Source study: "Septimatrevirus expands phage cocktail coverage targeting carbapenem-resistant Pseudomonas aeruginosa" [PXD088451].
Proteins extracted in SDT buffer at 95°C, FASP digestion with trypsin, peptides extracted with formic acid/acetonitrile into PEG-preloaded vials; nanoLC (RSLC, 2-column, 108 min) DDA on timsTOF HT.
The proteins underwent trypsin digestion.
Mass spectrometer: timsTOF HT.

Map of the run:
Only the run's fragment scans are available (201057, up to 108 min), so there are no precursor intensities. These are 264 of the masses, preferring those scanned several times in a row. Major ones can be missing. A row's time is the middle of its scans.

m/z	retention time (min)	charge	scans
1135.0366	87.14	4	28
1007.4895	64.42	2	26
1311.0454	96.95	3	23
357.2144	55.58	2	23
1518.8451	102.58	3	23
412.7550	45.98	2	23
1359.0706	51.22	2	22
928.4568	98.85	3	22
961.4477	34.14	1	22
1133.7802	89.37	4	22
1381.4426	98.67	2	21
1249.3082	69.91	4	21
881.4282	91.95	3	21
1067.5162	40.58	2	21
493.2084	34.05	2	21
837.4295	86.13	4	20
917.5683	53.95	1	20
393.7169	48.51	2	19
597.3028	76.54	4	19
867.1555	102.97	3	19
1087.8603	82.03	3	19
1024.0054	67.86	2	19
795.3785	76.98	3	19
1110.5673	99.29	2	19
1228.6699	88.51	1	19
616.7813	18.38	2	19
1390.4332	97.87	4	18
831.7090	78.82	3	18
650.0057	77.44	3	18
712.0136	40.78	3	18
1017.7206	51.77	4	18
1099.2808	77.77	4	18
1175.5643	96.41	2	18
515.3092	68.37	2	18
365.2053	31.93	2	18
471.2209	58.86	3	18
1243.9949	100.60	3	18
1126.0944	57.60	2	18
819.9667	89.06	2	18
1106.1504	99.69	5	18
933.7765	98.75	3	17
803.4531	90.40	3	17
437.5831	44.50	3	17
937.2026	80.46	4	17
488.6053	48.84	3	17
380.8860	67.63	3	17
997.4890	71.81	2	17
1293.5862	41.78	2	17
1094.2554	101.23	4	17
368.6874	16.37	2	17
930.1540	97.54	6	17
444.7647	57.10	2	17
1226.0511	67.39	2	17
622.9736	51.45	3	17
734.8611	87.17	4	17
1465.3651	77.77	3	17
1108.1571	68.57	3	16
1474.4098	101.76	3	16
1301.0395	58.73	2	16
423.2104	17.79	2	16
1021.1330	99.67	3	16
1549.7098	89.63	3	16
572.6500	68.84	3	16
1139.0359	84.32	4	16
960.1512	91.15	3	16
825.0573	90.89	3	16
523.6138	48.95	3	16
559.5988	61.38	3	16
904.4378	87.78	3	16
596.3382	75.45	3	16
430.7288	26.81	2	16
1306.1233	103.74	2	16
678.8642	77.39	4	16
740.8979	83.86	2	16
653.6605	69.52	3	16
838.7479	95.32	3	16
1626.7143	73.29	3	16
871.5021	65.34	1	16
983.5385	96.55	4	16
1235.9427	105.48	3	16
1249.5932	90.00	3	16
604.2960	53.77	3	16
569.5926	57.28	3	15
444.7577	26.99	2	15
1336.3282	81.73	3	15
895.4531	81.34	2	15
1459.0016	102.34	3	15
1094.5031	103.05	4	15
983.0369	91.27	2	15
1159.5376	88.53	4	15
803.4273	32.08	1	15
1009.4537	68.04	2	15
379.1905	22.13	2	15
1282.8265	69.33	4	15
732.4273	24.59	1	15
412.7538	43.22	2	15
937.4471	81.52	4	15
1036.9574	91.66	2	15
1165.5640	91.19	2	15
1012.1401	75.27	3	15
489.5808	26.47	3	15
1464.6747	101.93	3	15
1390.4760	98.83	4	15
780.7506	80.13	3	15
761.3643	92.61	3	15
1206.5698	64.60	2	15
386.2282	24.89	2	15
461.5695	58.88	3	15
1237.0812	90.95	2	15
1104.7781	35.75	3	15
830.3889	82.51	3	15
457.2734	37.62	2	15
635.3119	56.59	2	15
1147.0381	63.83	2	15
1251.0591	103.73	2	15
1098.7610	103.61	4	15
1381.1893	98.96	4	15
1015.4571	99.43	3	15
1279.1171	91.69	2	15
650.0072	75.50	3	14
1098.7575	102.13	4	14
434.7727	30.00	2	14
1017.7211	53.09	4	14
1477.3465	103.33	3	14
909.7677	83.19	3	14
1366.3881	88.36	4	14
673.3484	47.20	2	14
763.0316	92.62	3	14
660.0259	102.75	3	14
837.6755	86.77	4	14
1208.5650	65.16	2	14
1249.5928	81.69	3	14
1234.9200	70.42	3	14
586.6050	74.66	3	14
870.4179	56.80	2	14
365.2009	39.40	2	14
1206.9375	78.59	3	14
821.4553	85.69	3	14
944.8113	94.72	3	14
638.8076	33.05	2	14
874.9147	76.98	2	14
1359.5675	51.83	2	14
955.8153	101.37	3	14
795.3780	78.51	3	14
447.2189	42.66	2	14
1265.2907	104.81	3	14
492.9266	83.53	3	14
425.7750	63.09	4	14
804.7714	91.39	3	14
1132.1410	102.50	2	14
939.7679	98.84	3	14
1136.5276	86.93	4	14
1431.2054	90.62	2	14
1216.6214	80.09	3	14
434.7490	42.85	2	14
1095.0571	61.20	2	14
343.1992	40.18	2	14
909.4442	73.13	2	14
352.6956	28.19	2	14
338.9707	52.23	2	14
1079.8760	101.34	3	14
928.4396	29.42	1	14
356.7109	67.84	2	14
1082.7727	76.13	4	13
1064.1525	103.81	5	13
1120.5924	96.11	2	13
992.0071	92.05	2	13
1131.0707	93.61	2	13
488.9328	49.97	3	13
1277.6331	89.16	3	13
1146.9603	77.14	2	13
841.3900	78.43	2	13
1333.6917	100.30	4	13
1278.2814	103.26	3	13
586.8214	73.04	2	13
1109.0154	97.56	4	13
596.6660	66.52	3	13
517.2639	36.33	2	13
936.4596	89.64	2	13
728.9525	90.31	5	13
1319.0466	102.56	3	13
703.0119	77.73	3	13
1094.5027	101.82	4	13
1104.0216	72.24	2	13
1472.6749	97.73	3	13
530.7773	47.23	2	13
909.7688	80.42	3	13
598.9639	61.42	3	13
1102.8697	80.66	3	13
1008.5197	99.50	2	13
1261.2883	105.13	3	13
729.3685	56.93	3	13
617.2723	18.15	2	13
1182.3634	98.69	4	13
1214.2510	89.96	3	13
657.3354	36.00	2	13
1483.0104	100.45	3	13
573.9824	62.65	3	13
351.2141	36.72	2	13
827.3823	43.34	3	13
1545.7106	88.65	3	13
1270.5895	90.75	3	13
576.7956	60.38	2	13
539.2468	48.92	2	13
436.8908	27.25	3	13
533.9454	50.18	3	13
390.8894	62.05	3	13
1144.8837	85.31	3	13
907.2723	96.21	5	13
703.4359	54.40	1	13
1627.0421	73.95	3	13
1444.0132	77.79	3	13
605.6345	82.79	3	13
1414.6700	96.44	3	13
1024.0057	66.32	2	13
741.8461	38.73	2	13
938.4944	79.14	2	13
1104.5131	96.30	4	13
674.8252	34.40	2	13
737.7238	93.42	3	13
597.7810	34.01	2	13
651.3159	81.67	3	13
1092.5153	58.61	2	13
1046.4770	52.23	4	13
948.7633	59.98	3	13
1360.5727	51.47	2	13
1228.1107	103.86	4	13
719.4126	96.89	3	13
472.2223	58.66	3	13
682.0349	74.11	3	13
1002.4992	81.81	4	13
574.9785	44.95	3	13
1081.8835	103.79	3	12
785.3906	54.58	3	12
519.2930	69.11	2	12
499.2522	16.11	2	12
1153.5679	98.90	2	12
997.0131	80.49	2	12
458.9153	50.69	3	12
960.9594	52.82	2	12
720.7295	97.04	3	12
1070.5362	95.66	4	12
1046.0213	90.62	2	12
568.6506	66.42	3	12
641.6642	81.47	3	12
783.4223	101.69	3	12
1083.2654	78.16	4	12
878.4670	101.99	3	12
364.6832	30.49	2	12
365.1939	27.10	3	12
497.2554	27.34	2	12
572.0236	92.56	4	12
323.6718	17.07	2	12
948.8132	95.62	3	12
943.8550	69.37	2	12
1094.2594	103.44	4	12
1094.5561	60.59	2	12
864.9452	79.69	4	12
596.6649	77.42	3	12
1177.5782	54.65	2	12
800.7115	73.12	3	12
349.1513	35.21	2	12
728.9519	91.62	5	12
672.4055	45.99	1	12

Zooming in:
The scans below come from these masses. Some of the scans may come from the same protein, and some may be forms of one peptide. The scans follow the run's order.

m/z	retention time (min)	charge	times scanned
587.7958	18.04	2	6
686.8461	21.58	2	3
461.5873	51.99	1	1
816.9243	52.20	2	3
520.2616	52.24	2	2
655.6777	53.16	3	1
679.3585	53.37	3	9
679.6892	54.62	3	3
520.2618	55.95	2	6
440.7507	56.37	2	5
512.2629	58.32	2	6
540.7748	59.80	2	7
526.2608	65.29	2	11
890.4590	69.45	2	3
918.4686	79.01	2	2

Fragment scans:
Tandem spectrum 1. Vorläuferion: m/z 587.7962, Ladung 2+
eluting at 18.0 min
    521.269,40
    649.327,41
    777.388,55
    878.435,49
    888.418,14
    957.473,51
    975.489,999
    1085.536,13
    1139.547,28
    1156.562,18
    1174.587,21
Annotation: [(521.269, "y5"), (649.327, "y6"), (777.388, "y7"), (878.435, "y8"), (975.489, "y9"), (957.473, "y9-H2O"), (1085.536, "y10-H2O"), (1174.587, "parent")]
Match: AQPTQQGTSTR
Confidence: confident
From: Phage protein (A0A6M4B7G0, Pseudomonas phage Epa15)

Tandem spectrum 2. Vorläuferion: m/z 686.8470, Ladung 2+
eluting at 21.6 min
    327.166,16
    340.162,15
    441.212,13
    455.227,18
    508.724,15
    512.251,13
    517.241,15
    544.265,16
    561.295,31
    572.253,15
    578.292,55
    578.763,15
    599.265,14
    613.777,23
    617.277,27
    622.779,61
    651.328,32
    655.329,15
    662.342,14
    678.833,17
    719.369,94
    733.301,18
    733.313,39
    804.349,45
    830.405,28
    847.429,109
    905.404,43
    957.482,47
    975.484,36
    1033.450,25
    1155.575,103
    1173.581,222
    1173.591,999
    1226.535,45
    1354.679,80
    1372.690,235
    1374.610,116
Against scan 1, this peptide measures about 198.10 Da heavier. Shifted by that mass: scan 1's y5 to 719.369 (y7 here), y6 to 847.429 (y8 here), y7 to 975.484 (y9 here), y9 to 1173.591 (y11 here).
Annotation: [(561.295, "y5"), (662.342, "y6"), (719.369, "y7"), (847.429, "y8"), (975.484, "y9"), (1173.591, "y11"), (651.328, "y12 2+"), (544.265, "y5-NH3"), (830.405, "y8-NH3"), (957.482, "y9-H2O"), (1155.575, "y11-H2O"), (578.292, "y11-H2O 2+"), (1372.690, "parent"), (327.166, "internal QPT"), (455.227, "internal QPTQ")]
Match: AQPTQQGTSTRPT
Confidence: confident
From: Phage protein (A0A6M4B7G0, Pseudomonas phage Epa15)

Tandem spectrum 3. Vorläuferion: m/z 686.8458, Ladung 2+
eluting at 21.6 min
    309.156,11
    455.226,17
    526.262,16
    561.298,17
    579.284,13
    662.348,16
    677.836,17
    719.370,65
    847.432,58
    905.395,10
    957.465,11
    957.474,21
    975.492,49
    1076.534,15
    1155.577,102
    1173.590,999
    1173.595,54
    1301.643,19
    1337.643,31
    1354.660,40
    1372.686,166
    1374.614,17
The same precursor as scan 2 and at about the same time. The peaks in common include scan 2's y5, y6, y7, y8, y9 and y11.
Annotation: [(561.298, "y5"), (662.348, "y6"), (719.370, "y7"), (847.432, "y8"), (975.492, "y9"), (1076.534, "y10"), (1173.590, "y11"), (1301.643, "y12"), (526.262, "b5"), (957.474, "y9-H2O"), (1155.577, "y11-H2O"), (677.836, "parent-H2O 2+"), (1372.686, "parent"), (455.226, "internal QPTQ")]
Match: AQPTQQGTSTRPT
Confidence: confident
From: Phage protein (A0A6M4B7G0, Pseudomonas phage Epa15)

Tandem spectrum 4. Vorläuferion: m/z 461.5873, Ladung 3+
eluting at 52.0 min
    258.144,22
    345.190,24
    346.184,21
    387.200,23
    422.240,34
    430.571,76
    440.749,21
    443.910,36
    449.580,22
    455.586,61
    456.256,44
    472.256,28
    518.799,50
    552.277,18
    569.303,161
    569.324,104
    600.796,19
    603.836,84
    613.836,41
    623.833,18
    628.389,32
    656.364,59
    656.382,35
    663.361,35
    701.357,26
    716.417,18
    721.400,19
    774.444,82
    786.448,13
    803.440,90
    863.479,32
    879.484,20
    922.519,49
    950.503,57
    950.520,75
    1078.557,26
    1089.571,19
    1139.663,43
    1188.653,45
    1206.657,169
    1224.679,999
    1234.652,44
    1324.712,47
Annotation: [(422.240, "y3"), (569.303, "y4"), (440.749, "y7 2+"), (518.799, "y8 2+"), (569.324, "y9 2+"), (1224.679, "y10"), (663.361, "y11 2+"), (701.357, "b7"), (258.144, "y2-NH3"), (552.277, "y4-NH3"), (1206.657, "y10-H2O"), (603.836, "y10-H2O 2+"), (472.256, "b9-H2O 2+"), (455.586, "parent-H2O 3+"), (345.190, "internal STR"), (456.256, "internal TRPT")]
Match: GTSTRPTIFFQK
Confidence: confident
From: Phage protein (A0A6M4B7G0, Pseudomonas phage Epa15)

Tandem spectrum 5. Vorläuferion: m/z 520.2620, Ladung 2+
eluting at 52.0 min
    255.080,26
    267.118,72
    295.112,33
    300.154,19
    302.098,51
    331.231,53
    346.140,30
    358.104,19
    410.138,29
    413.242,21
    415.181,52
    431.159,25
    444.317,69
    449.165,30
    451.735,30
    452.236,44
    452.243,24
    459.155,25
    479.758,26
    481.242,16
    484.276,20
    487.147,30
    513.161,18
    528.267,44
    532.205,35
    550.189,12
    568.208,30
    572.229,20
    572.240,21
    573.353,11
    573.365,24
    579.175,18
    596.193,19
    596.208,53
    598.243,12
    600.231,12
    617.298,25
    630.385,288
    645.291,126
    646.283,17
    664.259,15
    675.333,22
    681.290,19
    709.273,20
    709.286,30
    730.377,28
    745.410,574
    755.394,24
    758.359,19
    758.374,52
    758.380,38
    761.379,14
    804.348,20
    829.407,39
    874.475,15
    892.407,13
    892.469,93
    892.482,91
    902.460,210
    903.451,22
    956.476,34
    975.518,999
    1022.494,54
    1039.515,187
Annotation: [(331.231, "y3"), (444.317, "y4"), (573.365, "y5"), (630.385, "y6"), (745.410, "y7"), (892.482, "y8"), (295.112, "b2"), (410.138, "b3"), (596.208, "b5"), (709.286, "b6"), (874.475, "y8-H2O"), (346.140, "b3-CH4SO"), (532.205, "b5-CH4SO"), (645.291, "b6-CH4SO"), (758.374, "b7-CH4SO"), (804.348, "b7-H2O"), (829.407, "b8-CH4SO"), (267.118, "a2"), (568.208, "a5"), (681.290, "a6"), (1039.515, "parent"), (300.154, "internal GEL"), (302.098, "internal DGE"), (413.242, "internal GELI"), (415.181, "internal DGEL"), (449.165, "internal FDGE")]
Match: M(ox)FDGELIAK
Confidence: confident
From: Phage protein (A0A6M4B7G0, Pseudomonas phage Epa15)

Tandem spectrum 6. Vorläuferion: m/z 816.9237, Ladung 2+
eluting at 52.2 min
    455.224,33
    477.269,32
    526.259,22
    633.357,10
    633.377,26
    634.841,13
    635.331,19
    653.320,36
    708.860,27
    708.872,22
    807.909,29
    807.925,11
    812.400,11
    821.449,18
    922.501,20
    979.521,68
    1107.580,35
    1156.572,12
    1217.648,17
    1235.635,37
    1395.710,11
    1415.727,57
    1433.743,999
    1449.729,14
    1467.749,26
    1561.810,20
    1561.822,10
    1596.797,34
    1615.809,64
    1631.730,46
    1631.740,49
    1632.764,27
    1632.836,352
Compared with scan 2, the neutral mass is about 260.15 Da heavier. Moved by the same mass: that scan's y5 to 821.449 (y7 here), y6 to 922.501 (y8 here), y7 to 979.521 (y9 here), y8 to 1107.580 (y10 here), y9 to 1235.635 (y11 here).
Annotation: [(477.269, "y4"), (633.377, "y5"), (821.449, "y7"), (922.501, "y8"), (979.521, "y9"), (1107.580, "y10"), (1235.635, "y11"), (1433.743, "y13"), (1561.810, "y14"), (526.259, "b5"), (812.400, "b8"), (1156.572, "b11"), (1467.749, "b14"), (1217.648, "y11-H2O"), (1415.727, "y13-H2O"), (708.860, "y13-NH3 2+"), (1449.729, "b14-H2O"), (807.909, "parent-H2O 2+"), (1632.836, "parent"), (455.224, "internal QPTQ")]
Match: AQPTQQGTSTRPTIF
Confidence: confident
From: Phage protein (A0A6M4B7G0, Pseudomonas phage Epa15)

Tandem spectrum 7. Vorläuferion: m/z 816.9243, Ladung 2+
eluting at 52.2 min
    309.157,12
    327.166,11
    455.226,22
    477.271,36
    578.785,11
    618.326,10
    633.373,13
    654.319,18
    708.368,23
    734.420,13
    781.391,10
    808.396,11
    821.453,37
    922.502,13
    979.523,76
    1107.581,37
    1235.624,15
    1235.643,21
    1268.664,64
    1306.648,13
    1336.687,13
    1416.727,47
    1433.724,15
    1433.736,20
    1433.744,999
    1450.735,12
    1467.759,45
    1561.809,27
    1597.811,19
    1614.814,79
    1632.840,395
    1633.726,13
Same precursor as scan 6 and at about the same time. The peaks in common include scan 6's y5, y7, y8, y9, y10, y11, y13 and y14.
Annotation: [(477.271, "y4"), (633.373, "y5"), (734.420, "y6"), (821.453, "y7"), (922.502, "y8"), (979.523, "y9"), (1107.581, "y10"), (1235.643, "y11"), (618.326, "y11 2+"), (1336.687, "y12"), (1433.736, "y13"), (1561.809, "y14"), (654.319, "b6"), (578.785, "b11 2+"), (1467.759, "b14"), (1416.727, "y13-NH3"), (708.368, "y13-H2O 2+"), (1235.624, "b12-H2O"), (1450.735, "b14-NH3"), (1632.840, "parent"), (309.157, "internal QPT-H2O"), (327.166, "internal QPT"), (455.226, "internal QPTQ")]
Match: AQPTQQGTSTRPTIF
Confidence: confident
From: Phage protein (A0A6M4B7G0, Pseudomonas phage Epa15)

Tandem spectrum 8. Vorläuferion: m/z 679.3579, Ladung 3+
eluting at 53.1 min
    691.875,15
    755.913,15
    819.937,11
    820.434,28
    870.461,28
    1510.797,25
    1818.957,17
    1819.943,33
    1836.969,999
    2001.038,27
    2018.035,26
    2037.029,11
Compared with scan 7, this peptide measures about 403.22 Da heavier. Moved by the same mass, divided by the ion's charge: scan 7's y10 to 1510.797 (y13 here), y11 2+ to 819.937 (y14 2+ here), y13 to 1836.969 (y16 here).
Annotation: [(691.875, "y12 2+"), (1510.797, "y13"), (755.913, "y13 2+"), (819.937, "y14 2+"), (870.461, "y15 2+"), (1836.969, "y16"), (1818.957, "y16-H2O"), (1819.943, "y16-NH3")]
Match: AQPTQQGTSTRPTIFFQK
Confidence: fairly confident
From: Phage protein (A0A6M4B7G0, Pseudomonas phage Epa15)

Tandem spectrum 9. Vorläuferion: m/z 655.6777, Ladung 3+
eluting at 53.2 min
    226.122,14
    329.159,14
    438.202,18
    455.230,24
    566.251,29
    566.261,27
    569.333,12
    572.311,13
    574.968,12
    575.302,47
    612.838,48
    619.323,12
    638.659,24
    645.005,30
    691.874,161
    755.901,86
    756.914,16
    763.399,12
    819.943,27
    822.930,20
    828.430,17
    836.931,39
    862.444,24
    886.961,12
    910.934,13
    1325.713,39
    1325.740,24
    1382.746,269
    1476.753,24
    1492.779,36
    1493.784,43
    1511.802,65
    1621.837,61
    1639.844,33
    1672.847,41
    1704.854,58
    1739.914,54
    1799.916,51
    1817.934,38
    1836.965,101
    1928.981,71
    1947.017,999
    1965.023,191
Compared with scan 8, the neutral mass is about 71.04 Da lighter. Shared peaks include scan 8's y12 2+, y13 2+, y14 2+ and y16.
Annotation: [(569.333, "y9 2+"), (612.838, "y10 2+"), (1325.713, "y11"), (1382.746, "y12"), (691.874, "y12 2+"), (755.901, "y13 2+"), (819.943, "y14 2+"), (1739.914, "y15"), (1836.965, "y16"), (226.122, "b2"), (455.230, "b4"), (1492.779, "y13-H2O"), (1493.784, "y13-NH3"), (1621.837, "y14-NH3"), (438.202, "b4-NH3"), (566.261, "b5-NH3"), (763.399, "b14-H2O 2+"), (1672.847, "b15-H2O"), (836.931, "b15-H2O 2+"), (1965.023, "parent")]
Match: QPTQQGTSTRPTIFFQK
Confidence: confident
From: Phage protein (A0A6M4B7G0, Pseudomonas phage Epa15)

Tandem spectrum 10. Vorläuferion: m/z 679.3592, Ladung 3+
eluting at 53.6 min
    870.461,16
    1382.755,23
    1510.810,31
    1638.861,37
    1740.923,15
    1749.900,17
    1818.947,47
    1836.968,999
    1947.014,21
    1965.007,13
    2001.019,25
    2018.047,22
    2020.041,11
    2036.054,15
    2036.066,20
Same precursor as scan 8 and at about the same time. Shared peaks include scan 8's y13, y15 2+ and y16.
Annotation: [(1382.755, "y12"), (1510.810, "y13"), (1638.861, "y14"), (870.461, "y15 2+"), (1836.968, "y16"), (1965.007, "y17"), (1818.947, "y16-H2O"), (1947.014, "y17-H2O"), (2036.066, "parent")]
Match: AQPTQQGTSTRPTIFFQK
Confidence: fairly confident
From: Phage protein (A0A6M4B7G0, Pseudomonas phage Epa15)

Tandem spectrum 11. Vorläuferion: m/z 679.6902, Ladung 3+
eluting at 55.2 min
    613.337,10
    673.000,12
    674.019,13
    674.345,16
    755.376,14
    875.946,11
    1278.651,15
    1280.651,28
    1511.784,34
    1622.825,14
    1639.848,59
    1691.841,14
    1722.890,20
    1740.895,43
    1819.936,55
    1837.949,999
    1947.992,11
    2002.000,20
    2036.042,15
Against scan 10, this peptide measures about 0.99 Da heavier. Shifted by that mass: scan 10's y13 to 1511.784, y14 to 1639.848, y16 to 1837.949.
Annotation: [(613.337, "y10 2+"), (1511.784, "y13"), (1639.848, "y14"), (1740.895, "y15"), (1837.949, "y16"), (1622.825, "y14-NH3"), (1722.890, "y15-H2O"), (1819.936, "y16-H2O"), (1947.992, "y17-H2O")]
Match: AQPTQQGTSTRPTIFFQ(deam)K
Confidence: leaning
Not ruled out: AQPTQQ(deam)GTSTRPTIFFQK (doubtful)
Localization is not certain.
From: Phage protein (A0A6M4B7G0, Pseudomonas phage Epa15), if the peptide is right

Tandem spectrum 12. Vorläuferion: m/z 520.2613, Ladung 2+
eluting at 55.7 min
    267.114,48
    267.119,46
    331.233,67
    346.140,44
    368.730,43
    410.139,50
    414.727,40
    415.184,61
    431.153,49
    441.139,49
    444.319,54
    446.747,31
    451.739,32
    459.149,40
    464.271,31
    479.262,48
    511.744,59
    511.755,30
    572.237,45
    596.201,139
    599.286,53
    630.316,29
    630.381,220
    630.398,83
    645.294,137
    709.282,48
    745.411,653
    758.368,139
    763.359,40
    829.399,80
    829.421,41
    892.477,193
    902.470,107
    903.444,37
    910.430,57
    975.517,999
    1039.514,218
The same precursor as scan 5, but 4 min later. Shared peaks include that scan's b3, b5, b6, y3, y4, y6, y7 and y8.
Annotation: [(331.233, "y3"), (444.319, "y4"), (630.381, "y6"), (745.411, "y7"), (892.477, "y8"), (446.747, "y8 2+"), (410.139, "b3"), (596.201, "b5"), (709.282, "b6"), (346.140, "b3-CH4SO"), (758.368, "b7-CH4SO"), (267.114, "a2"), (511.744, "parent-NH3 2+"), (1039.514, "parent"), (415.184, "internal DGEL")]
Match: M(ox)FDGELIAK
Confidence: confident
From: Phage protein (A0A6M4B7G0, Pseudomonas phage Epa15)

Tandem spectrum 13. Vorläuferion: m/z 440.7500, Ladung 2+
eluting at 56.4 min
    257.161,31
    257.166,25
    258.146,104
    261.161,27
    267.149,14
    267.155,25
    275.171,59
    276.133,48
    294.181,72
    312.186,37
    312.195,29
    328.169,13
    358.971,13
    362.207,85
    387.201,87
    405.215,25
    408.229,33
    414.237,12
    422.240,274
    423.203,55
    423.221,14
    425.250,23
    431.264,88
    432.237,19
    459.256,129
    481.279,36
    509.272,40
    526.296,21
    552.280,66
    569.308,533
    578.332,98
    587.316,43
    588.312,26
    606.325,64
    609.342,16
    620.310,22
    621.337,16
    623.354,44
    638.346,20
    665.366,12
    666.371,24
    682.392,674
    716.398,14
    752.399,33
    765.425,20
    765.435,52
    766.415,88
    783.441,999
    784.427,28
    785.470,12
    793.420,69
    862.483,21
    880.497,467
Annotation: [(275.171, "y2"), (422.240, "y3"), (569.308, "y4"), (682.392, "y5"), (783.441, "y6"), (312.195, "b3"), (459.256, "b4"), (606.325, "b5"), (257.161, "y2-H2O"), (258.146, "y2-NH3"), (405.215, "y3-NH3"), (552.280, "y4-NH3"), (665.366, "y5-NH3"), (765.425, "y6-H2O"), (766.415, "y6-NH3"), (294.181, "b3-H2O"), (588.312, "b5-H2O"), (431.264, "a4"), (578.332, "a5"), (432.237, "parent-NH3 2+"), (880.497, "parent"), (261.161, "internal IF"), (276.133, "internal FQ"), (362.207, "internal TIF"), (408.229, "internal IFF"), (423.203, "internal FFQ"), (509.272, "internal TIFF")]
Match: PTIFFQK
Confidence: confident
From: Phage protein (A0A6M4B7G0, Pseudomonas phage Epa15)

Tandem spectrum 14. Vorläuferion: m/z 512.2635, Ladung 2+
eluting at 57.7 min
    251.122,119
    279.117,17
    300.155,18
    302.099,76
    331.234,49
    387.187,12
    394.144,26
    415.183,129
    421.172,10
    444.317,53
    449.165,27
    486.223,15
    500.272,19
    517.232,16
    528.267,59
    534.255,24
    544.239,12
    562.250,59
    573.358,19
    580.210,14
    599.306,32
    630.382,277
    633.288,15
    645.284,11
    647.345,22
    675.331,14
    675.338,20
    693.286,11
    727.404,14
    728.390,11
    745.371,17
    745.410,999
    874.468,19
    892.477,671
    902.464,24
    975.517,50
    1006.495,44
Relative to scan 12, this peptide measures about 16.00 Da lighter. Recurring here: that scan's y3, y4, y6, y7 and y8. Moved by the same mass: that scan's b3 to 394.144, b5 to 580.210, b6 to 693.286.
Annotation: [(331.234, "y3"), (444.317, "y4"), (573.358, "y5"), (630.382, "y6"), (745.410, "y7"), (892.477, "y8"), (279.117, "b2"), (394.144, "b3"), (580.210, "b5"), (693.286, "b6"), (727.404, "y7-H2O"), (728.390, "y7-NH3"), (874.468, "y8-H2O"), (251.122, "a2"), (300.155, "internal GEL"), (302.099, "internal DGE"), (415.183, "internal DGEL"), (449.165, "internal FDGE")]
Match: MFDGELIAK
Confidence: confident
From: Phage protein (A0A6M4B7G0, Pseudomonas phage Epa15)

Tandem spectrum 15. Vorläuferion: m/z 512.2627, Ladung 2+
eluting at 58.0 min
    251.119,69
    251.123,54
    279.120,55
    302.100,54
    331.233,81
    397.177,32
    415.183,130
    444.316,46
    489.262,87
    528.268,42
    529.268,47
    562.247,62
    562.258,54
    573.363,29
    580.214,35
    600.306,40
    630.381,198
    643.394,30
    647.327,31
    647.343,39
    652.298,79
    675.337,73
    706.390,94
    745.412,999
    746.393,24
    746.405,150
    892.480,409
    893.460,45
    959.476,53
Same precursor as scan 14 and at about the same time. The peaks in common include scan 14's b2, b5, y3, y4, y5, y6, y7 and y8.
Annotation: [(331.233, "y3"), (444.316, "y4"), (573.363, "y5"), (630.381, "y6"), (745.412, "y7"), (892.480, "y8"), (279.120, "b2"), (580.214, "b5"), (251.123, "a2"), (302.100, "internal DGE"), (415.183, "internal DGEL")]
Match: MFDGELIAK
Confidence: confident
From: Phage protein (A0A6M4B7G0, Pseudomonas phage Epa15)

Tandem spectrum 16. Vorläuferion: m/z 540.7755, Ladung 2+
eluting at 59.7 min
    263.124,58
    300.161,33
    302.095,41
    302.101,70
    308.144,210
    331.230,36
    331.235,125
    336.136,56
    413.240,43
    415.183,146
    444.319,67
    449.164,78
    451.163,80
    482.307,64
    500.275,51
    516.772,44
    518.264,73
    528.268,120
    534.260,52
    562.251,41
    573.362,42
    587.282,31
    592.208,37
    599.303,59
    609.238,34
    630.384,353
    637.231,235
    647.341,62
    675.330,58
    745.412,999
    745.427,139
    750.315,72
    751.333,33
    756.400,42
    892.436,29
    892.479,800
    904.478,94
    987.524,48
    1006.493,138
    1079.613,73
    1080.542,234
Compared with scan 14, the neutral mass is about 57.02 Da heavier. Recurring here: that scan's y3, y4, y5, y6, y7 and y8. Shifted by that mass: that scan's b2 to 336.136, b3 to 451.163, b5 to 637.231, b6 to 750.315.
Annotation: [(331.235, "y3"), (444.319, "y4"), (573.362, "y5"), (630.384, "y6"), (745.412, "y7"), (892.479, "y8"), (336.136, "b2"), (451.163, "b3"), (637.231, "b5"), (750.315, "b6"), (308.144, "a2"), (609.238, "a5"), (1080.542, "parent"), (302.101, "internal DGE"), (413.240, "internal GELI"), (415.183, "internal DGEL")]
Match: (cam)-MFDGELIAK
Confidence: leaning
Not ruled out: M(cam)FDGELIAK (doubtful)
Localization is not certain.
From: Phage protein (A0A6M4B7G0, Pseudomonas phage Epa15)

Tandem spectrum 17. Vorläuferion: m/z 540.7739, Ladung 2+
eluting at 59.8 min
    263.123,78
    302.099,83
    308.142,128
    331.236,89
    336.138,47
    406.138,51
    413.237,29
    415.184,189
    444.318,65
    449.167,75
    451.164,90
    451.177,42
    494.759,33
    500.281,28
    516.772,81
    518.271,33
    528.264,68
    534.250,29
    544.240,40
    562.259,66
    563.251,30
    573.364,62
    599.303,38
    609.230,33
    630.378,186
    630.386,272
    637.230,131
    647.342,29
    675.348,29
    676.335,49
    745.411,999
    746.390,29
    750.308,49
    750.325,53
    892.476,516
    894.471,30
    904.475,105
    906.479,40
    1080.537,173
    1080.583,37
Compared with scan 14, this peptide measures about 57.02 Da heavier. Shared peaks include scan 14's y3, y4, y5, y6, y7 and y8. Moved by the same mass: scan 14's b2 to 336.138, b3 to 451.164, b5 to 637.230, b6 to 750.308.
Annotation: [(331.236, "y3"), (444.318, "y4"), (573.364, "y5"), (630.378, "y6"), (745.411, "y7"), (892.476, "y8"), (336.138, "b2"), (451.164, "b3"), (637.230, "b5"), (750.308, "b6"), (308.142, "a2"), (609.230, "a5"), (1080.537, "parent"), (302.099, "internal DGE"), (413.237, "internal GELI"), (415.184, "internal DGEL"), (449.167, "internal FDGE")]
Match: (cam)-MFDGELIAK
Confidence: leaning
Not ruled out: M(cam)FDGELIAK (doubtful)
Localization is not certain.
From: Phage protein (A0A6M4B7G0, Pseudomonas phage Epa15)

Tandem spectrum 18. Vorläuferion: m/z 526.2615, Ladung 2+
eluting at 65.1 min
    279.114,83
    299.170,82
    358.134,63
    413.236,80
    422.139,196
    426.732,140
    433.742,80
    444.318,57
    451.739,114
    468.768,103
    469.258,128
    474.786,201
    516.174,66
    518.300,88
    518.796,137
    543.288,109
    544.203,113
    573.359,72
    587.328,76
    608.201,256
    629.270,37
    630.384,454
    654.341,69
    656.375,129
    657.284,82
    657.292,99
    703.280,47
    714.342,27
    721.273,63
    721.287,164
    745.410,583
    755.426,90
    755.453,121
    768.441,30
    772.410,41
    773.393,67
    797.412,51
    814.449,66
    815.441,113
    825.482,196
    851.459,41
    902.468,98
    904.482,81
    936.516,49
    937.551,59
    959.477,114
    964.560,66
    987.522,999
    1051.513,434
Compared with scan 14, this peptide measures about 28.00 Da heavier. Shared peaks include scan 14's y4, y5, y6 and y7. Shifted by that mass: scan 14's b3 to 422.139, b5 to 608.201, b6 to 721.287.
Annotation: [(444.318, "y4"), (573.359, "y5"), (630.384, "y6"), (745.410, "y7"), (422.139, "b3"), (608.201, "b5"), (721.287, "b6"), (703.280, "b6-H2O"), (279.114, "a2"), (1051.513, "parent")]
Match: (fo)-MFDGELIAK
Confidence: fairly confident
From: Phage protein (A0A6M4B7G0, Pseudomonas phage Epa15)

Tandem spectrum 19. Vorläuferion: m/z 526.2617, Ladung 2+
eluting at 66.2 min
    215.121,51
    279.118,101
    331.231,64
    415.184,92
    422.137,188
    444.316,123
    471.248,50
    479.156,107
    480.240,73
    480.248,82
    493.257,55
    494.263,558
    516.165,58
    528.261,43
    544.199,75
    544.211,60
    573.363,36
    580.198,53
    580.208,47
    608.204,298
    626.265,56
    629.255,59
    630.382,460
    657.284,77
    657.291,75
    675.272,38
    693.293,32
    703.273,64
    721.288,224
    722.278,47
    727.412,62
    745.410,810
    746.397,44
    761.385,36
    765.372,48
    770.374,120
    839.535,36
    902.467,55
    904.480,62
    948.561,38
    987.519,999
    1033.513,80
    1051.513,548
The same precursor as scan 18. Recurring here: that scan's b3, b5, b6, y4, y5, y6 and y7.
Annotation: [(331.231, "y3"), (444.316, "y4"), (573.363, "y5"), (630.382, "y6"), (745.410, "y7"), (422.137, "b3"), (479.156, "b4"), (608.204, "b5"), (721.288, "b6"), (727.412, "y7-H2O"), (703.273, "b6-H2O"), (279.118, "a2"), (580.208, "a5"), (693.293, "a6"), (1051.513, "parent"), (415.184, "internal DGEL")]
Match: (fo)-MFDGELIAK
Confidence: fairly confident
From: Phage protein (A0A6M4B7G0, Pseudomonas phage Epa15)

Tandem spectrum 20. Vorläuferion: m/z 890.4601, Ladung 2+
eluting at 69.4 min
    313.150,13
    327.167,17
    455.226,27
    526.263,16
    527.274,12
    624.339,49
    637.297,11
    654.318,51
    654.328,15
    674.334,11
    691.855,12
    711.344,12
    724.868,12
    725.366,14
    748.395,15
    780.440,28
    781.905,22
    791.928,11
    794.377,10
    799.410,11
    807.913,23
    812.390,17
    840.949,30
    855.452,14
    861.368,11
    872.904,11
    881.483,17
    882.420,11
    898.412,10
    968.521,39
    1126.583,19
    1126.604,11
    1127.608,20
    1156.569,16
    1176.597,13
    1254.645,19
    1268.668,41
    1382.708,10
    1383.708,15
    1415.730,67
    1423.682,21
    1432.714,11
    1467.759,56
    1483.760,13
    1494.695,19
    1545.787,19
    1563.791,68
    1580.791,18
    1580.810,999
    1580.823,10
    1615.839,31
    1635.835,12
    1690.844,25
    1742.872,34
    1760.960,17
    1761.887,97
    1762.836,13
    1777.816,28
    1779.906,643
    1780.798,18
Relative to scan 7, this peptide measures about 147.07 Da heavier. Shared peaks include scan 7's b6 and b14. Moved by the same mass: scan 7's y4 to 624.339 (y5 here), y5 to 780.440 (y6 here), y6 to 881.483 (y7 here), y7 to 968.521 (y8 here), y9 to 1126.583 (y10 here).
Annotation: [(313.150, "y2"), (624.339, "y5"), (780.440, "y6"), (881.483, "y7"), (968.521, "y8"), (1126.583, "y10"), (1254.645, "y11"), (1382.708, "y12"), (691.855, "y12 2+"), (1483.760, "y13"), (1580.810, "y14"), (526.263, "b5"), (654.318, "b6"), (711.344, "b7"), (812.390, "b8"), (1156.569, "b11"), (1467.759, "b14"), (807.913, "b15 2+"), (1563.791, "y14-NH3"), (781.905, "y14-H2O 2+"), (1690.844, "y15-H2O"), (637.297, "b6-NH3"), (794.377, "b8-H2O"), (725.366, "b14-H2O 2+"), (799.410, "b15-NH3 2+"), (1779.906, "parent"), (327.167, "internal QPT"), (455.226, "internal QPTQ"), (1383.708, "y12 isotope")]
Match: AQPTQQGTSTRPTIFF
Confidence: confident
From: Phage protein (A0A6M4B7G0, Pseudomonas phage Epa15)

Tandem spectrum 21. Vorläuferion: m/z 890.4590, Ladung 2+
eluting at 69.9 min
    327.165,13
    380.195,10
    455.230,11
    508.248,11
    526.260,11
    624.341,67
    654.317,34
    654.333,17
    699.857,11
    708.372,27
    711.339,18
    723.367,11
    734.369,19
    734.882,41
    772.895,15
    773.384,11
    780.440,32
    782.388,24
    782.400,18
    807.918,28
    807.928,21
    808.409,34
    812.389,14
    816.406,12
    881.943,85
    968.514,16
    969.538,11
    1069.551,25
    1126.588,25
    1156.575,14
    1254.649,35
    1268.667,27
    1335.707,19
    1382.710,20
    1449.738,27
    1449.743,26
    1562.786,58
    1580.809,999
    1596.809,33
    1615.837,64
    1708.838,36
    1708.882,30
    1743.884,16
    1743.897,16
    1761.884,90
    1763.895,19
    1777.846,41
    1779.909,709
The same precursor as scan 20 and at about the same time. The peaks in common include that scan's b15 2+, y5, y6, y8, y10, y11, y12 and y14.
Annotation: [(624.341, "y5"), (780.440, "y6"), (968.514, "y8"), (1069.551, "y9"), (1126.588, "y10"), (1254.649, "y11"), (1382.710, "y12"), (1580.809, "y14"), (1708.882, "y15"), (526.260, "b5"), (654.317, "b6"), (711.339, "b7"), (812.389, "b8"), (1156.575, "b11"), (734.369, "b14 2+"), (807.918, "b15 2+"), (1562.786, "y14-H2O"), (782.388, "y14-NH3 2+"), (380.195, "b4-H2O"), (508.248, "b5-H2O"), (1449.743, "b14-H2O"), (1596.809, "b15-H2O"), (881.943, "parent-NH3 2+"), (1779.909, "parent"), (327.165, "internal QPT")]
Match: AQPTQQGTSTRPTIFF
Confidence: confident
From: Phage protein (A0A6M4B7G0, Pseudomonas phage Epa15)

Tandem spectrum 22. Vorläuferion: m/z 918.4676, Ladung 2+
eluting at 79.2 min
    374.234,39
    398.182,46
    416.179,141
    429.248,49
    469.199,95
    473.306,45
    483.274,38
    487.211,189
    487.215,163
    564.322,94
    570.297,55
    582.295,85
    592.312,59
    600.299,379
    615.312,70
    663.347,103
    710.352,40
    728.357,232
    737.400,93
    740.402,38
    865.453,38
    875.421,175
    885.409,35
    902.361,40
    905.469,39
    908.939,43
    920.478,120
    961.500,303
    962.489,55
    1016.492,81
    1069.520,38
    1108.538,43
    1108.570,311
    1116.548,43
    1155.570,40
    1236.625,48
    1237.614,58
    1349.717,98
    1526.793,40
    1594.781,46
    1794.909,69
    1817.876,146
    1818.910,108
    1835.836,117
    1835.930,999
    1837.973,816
Annotation: [(473.306, "y4"), (961.500, "y8"), (1108.570, "y9"), (1236.625, "y10"), (1349.717, "y11"), (416.179, "b4"), (487.215, "b5"), (600.299, "b6"), (728.357, "b7"), (875.421, "b8"), (710.352, "b7-H2O"), (1835.930, "parent")]
Match: SAQEALQFPDFEVVQK
Confidence: fairly confident
From: Phage protein (A0A6M4B7G0, Pseudomonas phage Epa15)

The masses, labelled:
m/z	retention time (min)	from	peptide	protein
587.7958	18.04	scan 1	AQPTQQGTSTR	Phage protein (A0A6M4B7G0)
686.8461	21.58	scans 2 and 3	AQPTQQGTSTRPT	Phage protein (A0A6M4B7G0)
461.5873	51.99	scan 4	GTSTRPTIFFQK	Phage protein (A0A6M4B7G0)
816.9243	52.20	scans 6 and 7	AQPTQQGTSTRPTIF	Phage protein (A0A6M4B7G0)
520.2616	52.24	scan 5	M(ox)FDGELIAK	Phage protein (A0A6M4B7G0)
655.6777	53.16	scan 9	QPTQQGTSTRPTIFFQK	Phage protein (A0A6M4B7G0)
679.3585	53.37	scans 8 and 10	AQPTQQGTSTRPTIFFQK	Phage protein (A0A6M4B7G0)
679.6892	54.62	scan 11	AQPTQQGTSTRPTIFFQ(deam)K (uncertain)	Phage protein (A0A6M4B7G0), if the peptide is right
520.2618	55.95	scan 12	M(ox)FDGELIAK	Phage protein (A0A6M4B7G0)
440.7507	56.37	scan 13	PTIFFQK	Phage protein (A0A6M4B7G0)
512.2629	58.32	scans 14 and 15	MFDGELIAK	Phage protein (A0A6M4B7G0)
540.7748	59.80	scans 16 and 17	(cam)-MFDGELIAK (site uncertain)	Phage protein (A0A6M4B7G0)
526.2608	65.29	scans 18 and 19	(fo)-MFDGELIAK	Phage protein (A0A6M4B7G0)
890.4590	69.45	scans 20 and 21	AQPTQQGTSTRPTIFF	Phage protein (A0A6M4B7G0)
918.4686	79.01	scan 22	SAQEALQFPDFEVVQK	Phage protein (A0A6M4B7G0)

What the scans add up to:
- Scans 1, 2, 3, 4, 5, 6, 7, 8, 9, 10, 12, 13, 14, 15, 16, 17, 18, 19, 20, 21 and 22: 10 peptides of Phage protein (A0A6M4B7G0, Pseudomonas phage Epa15). These scans cover residues 1-9 and 20-53 of its 183 residues. Scan 11 may belong here too.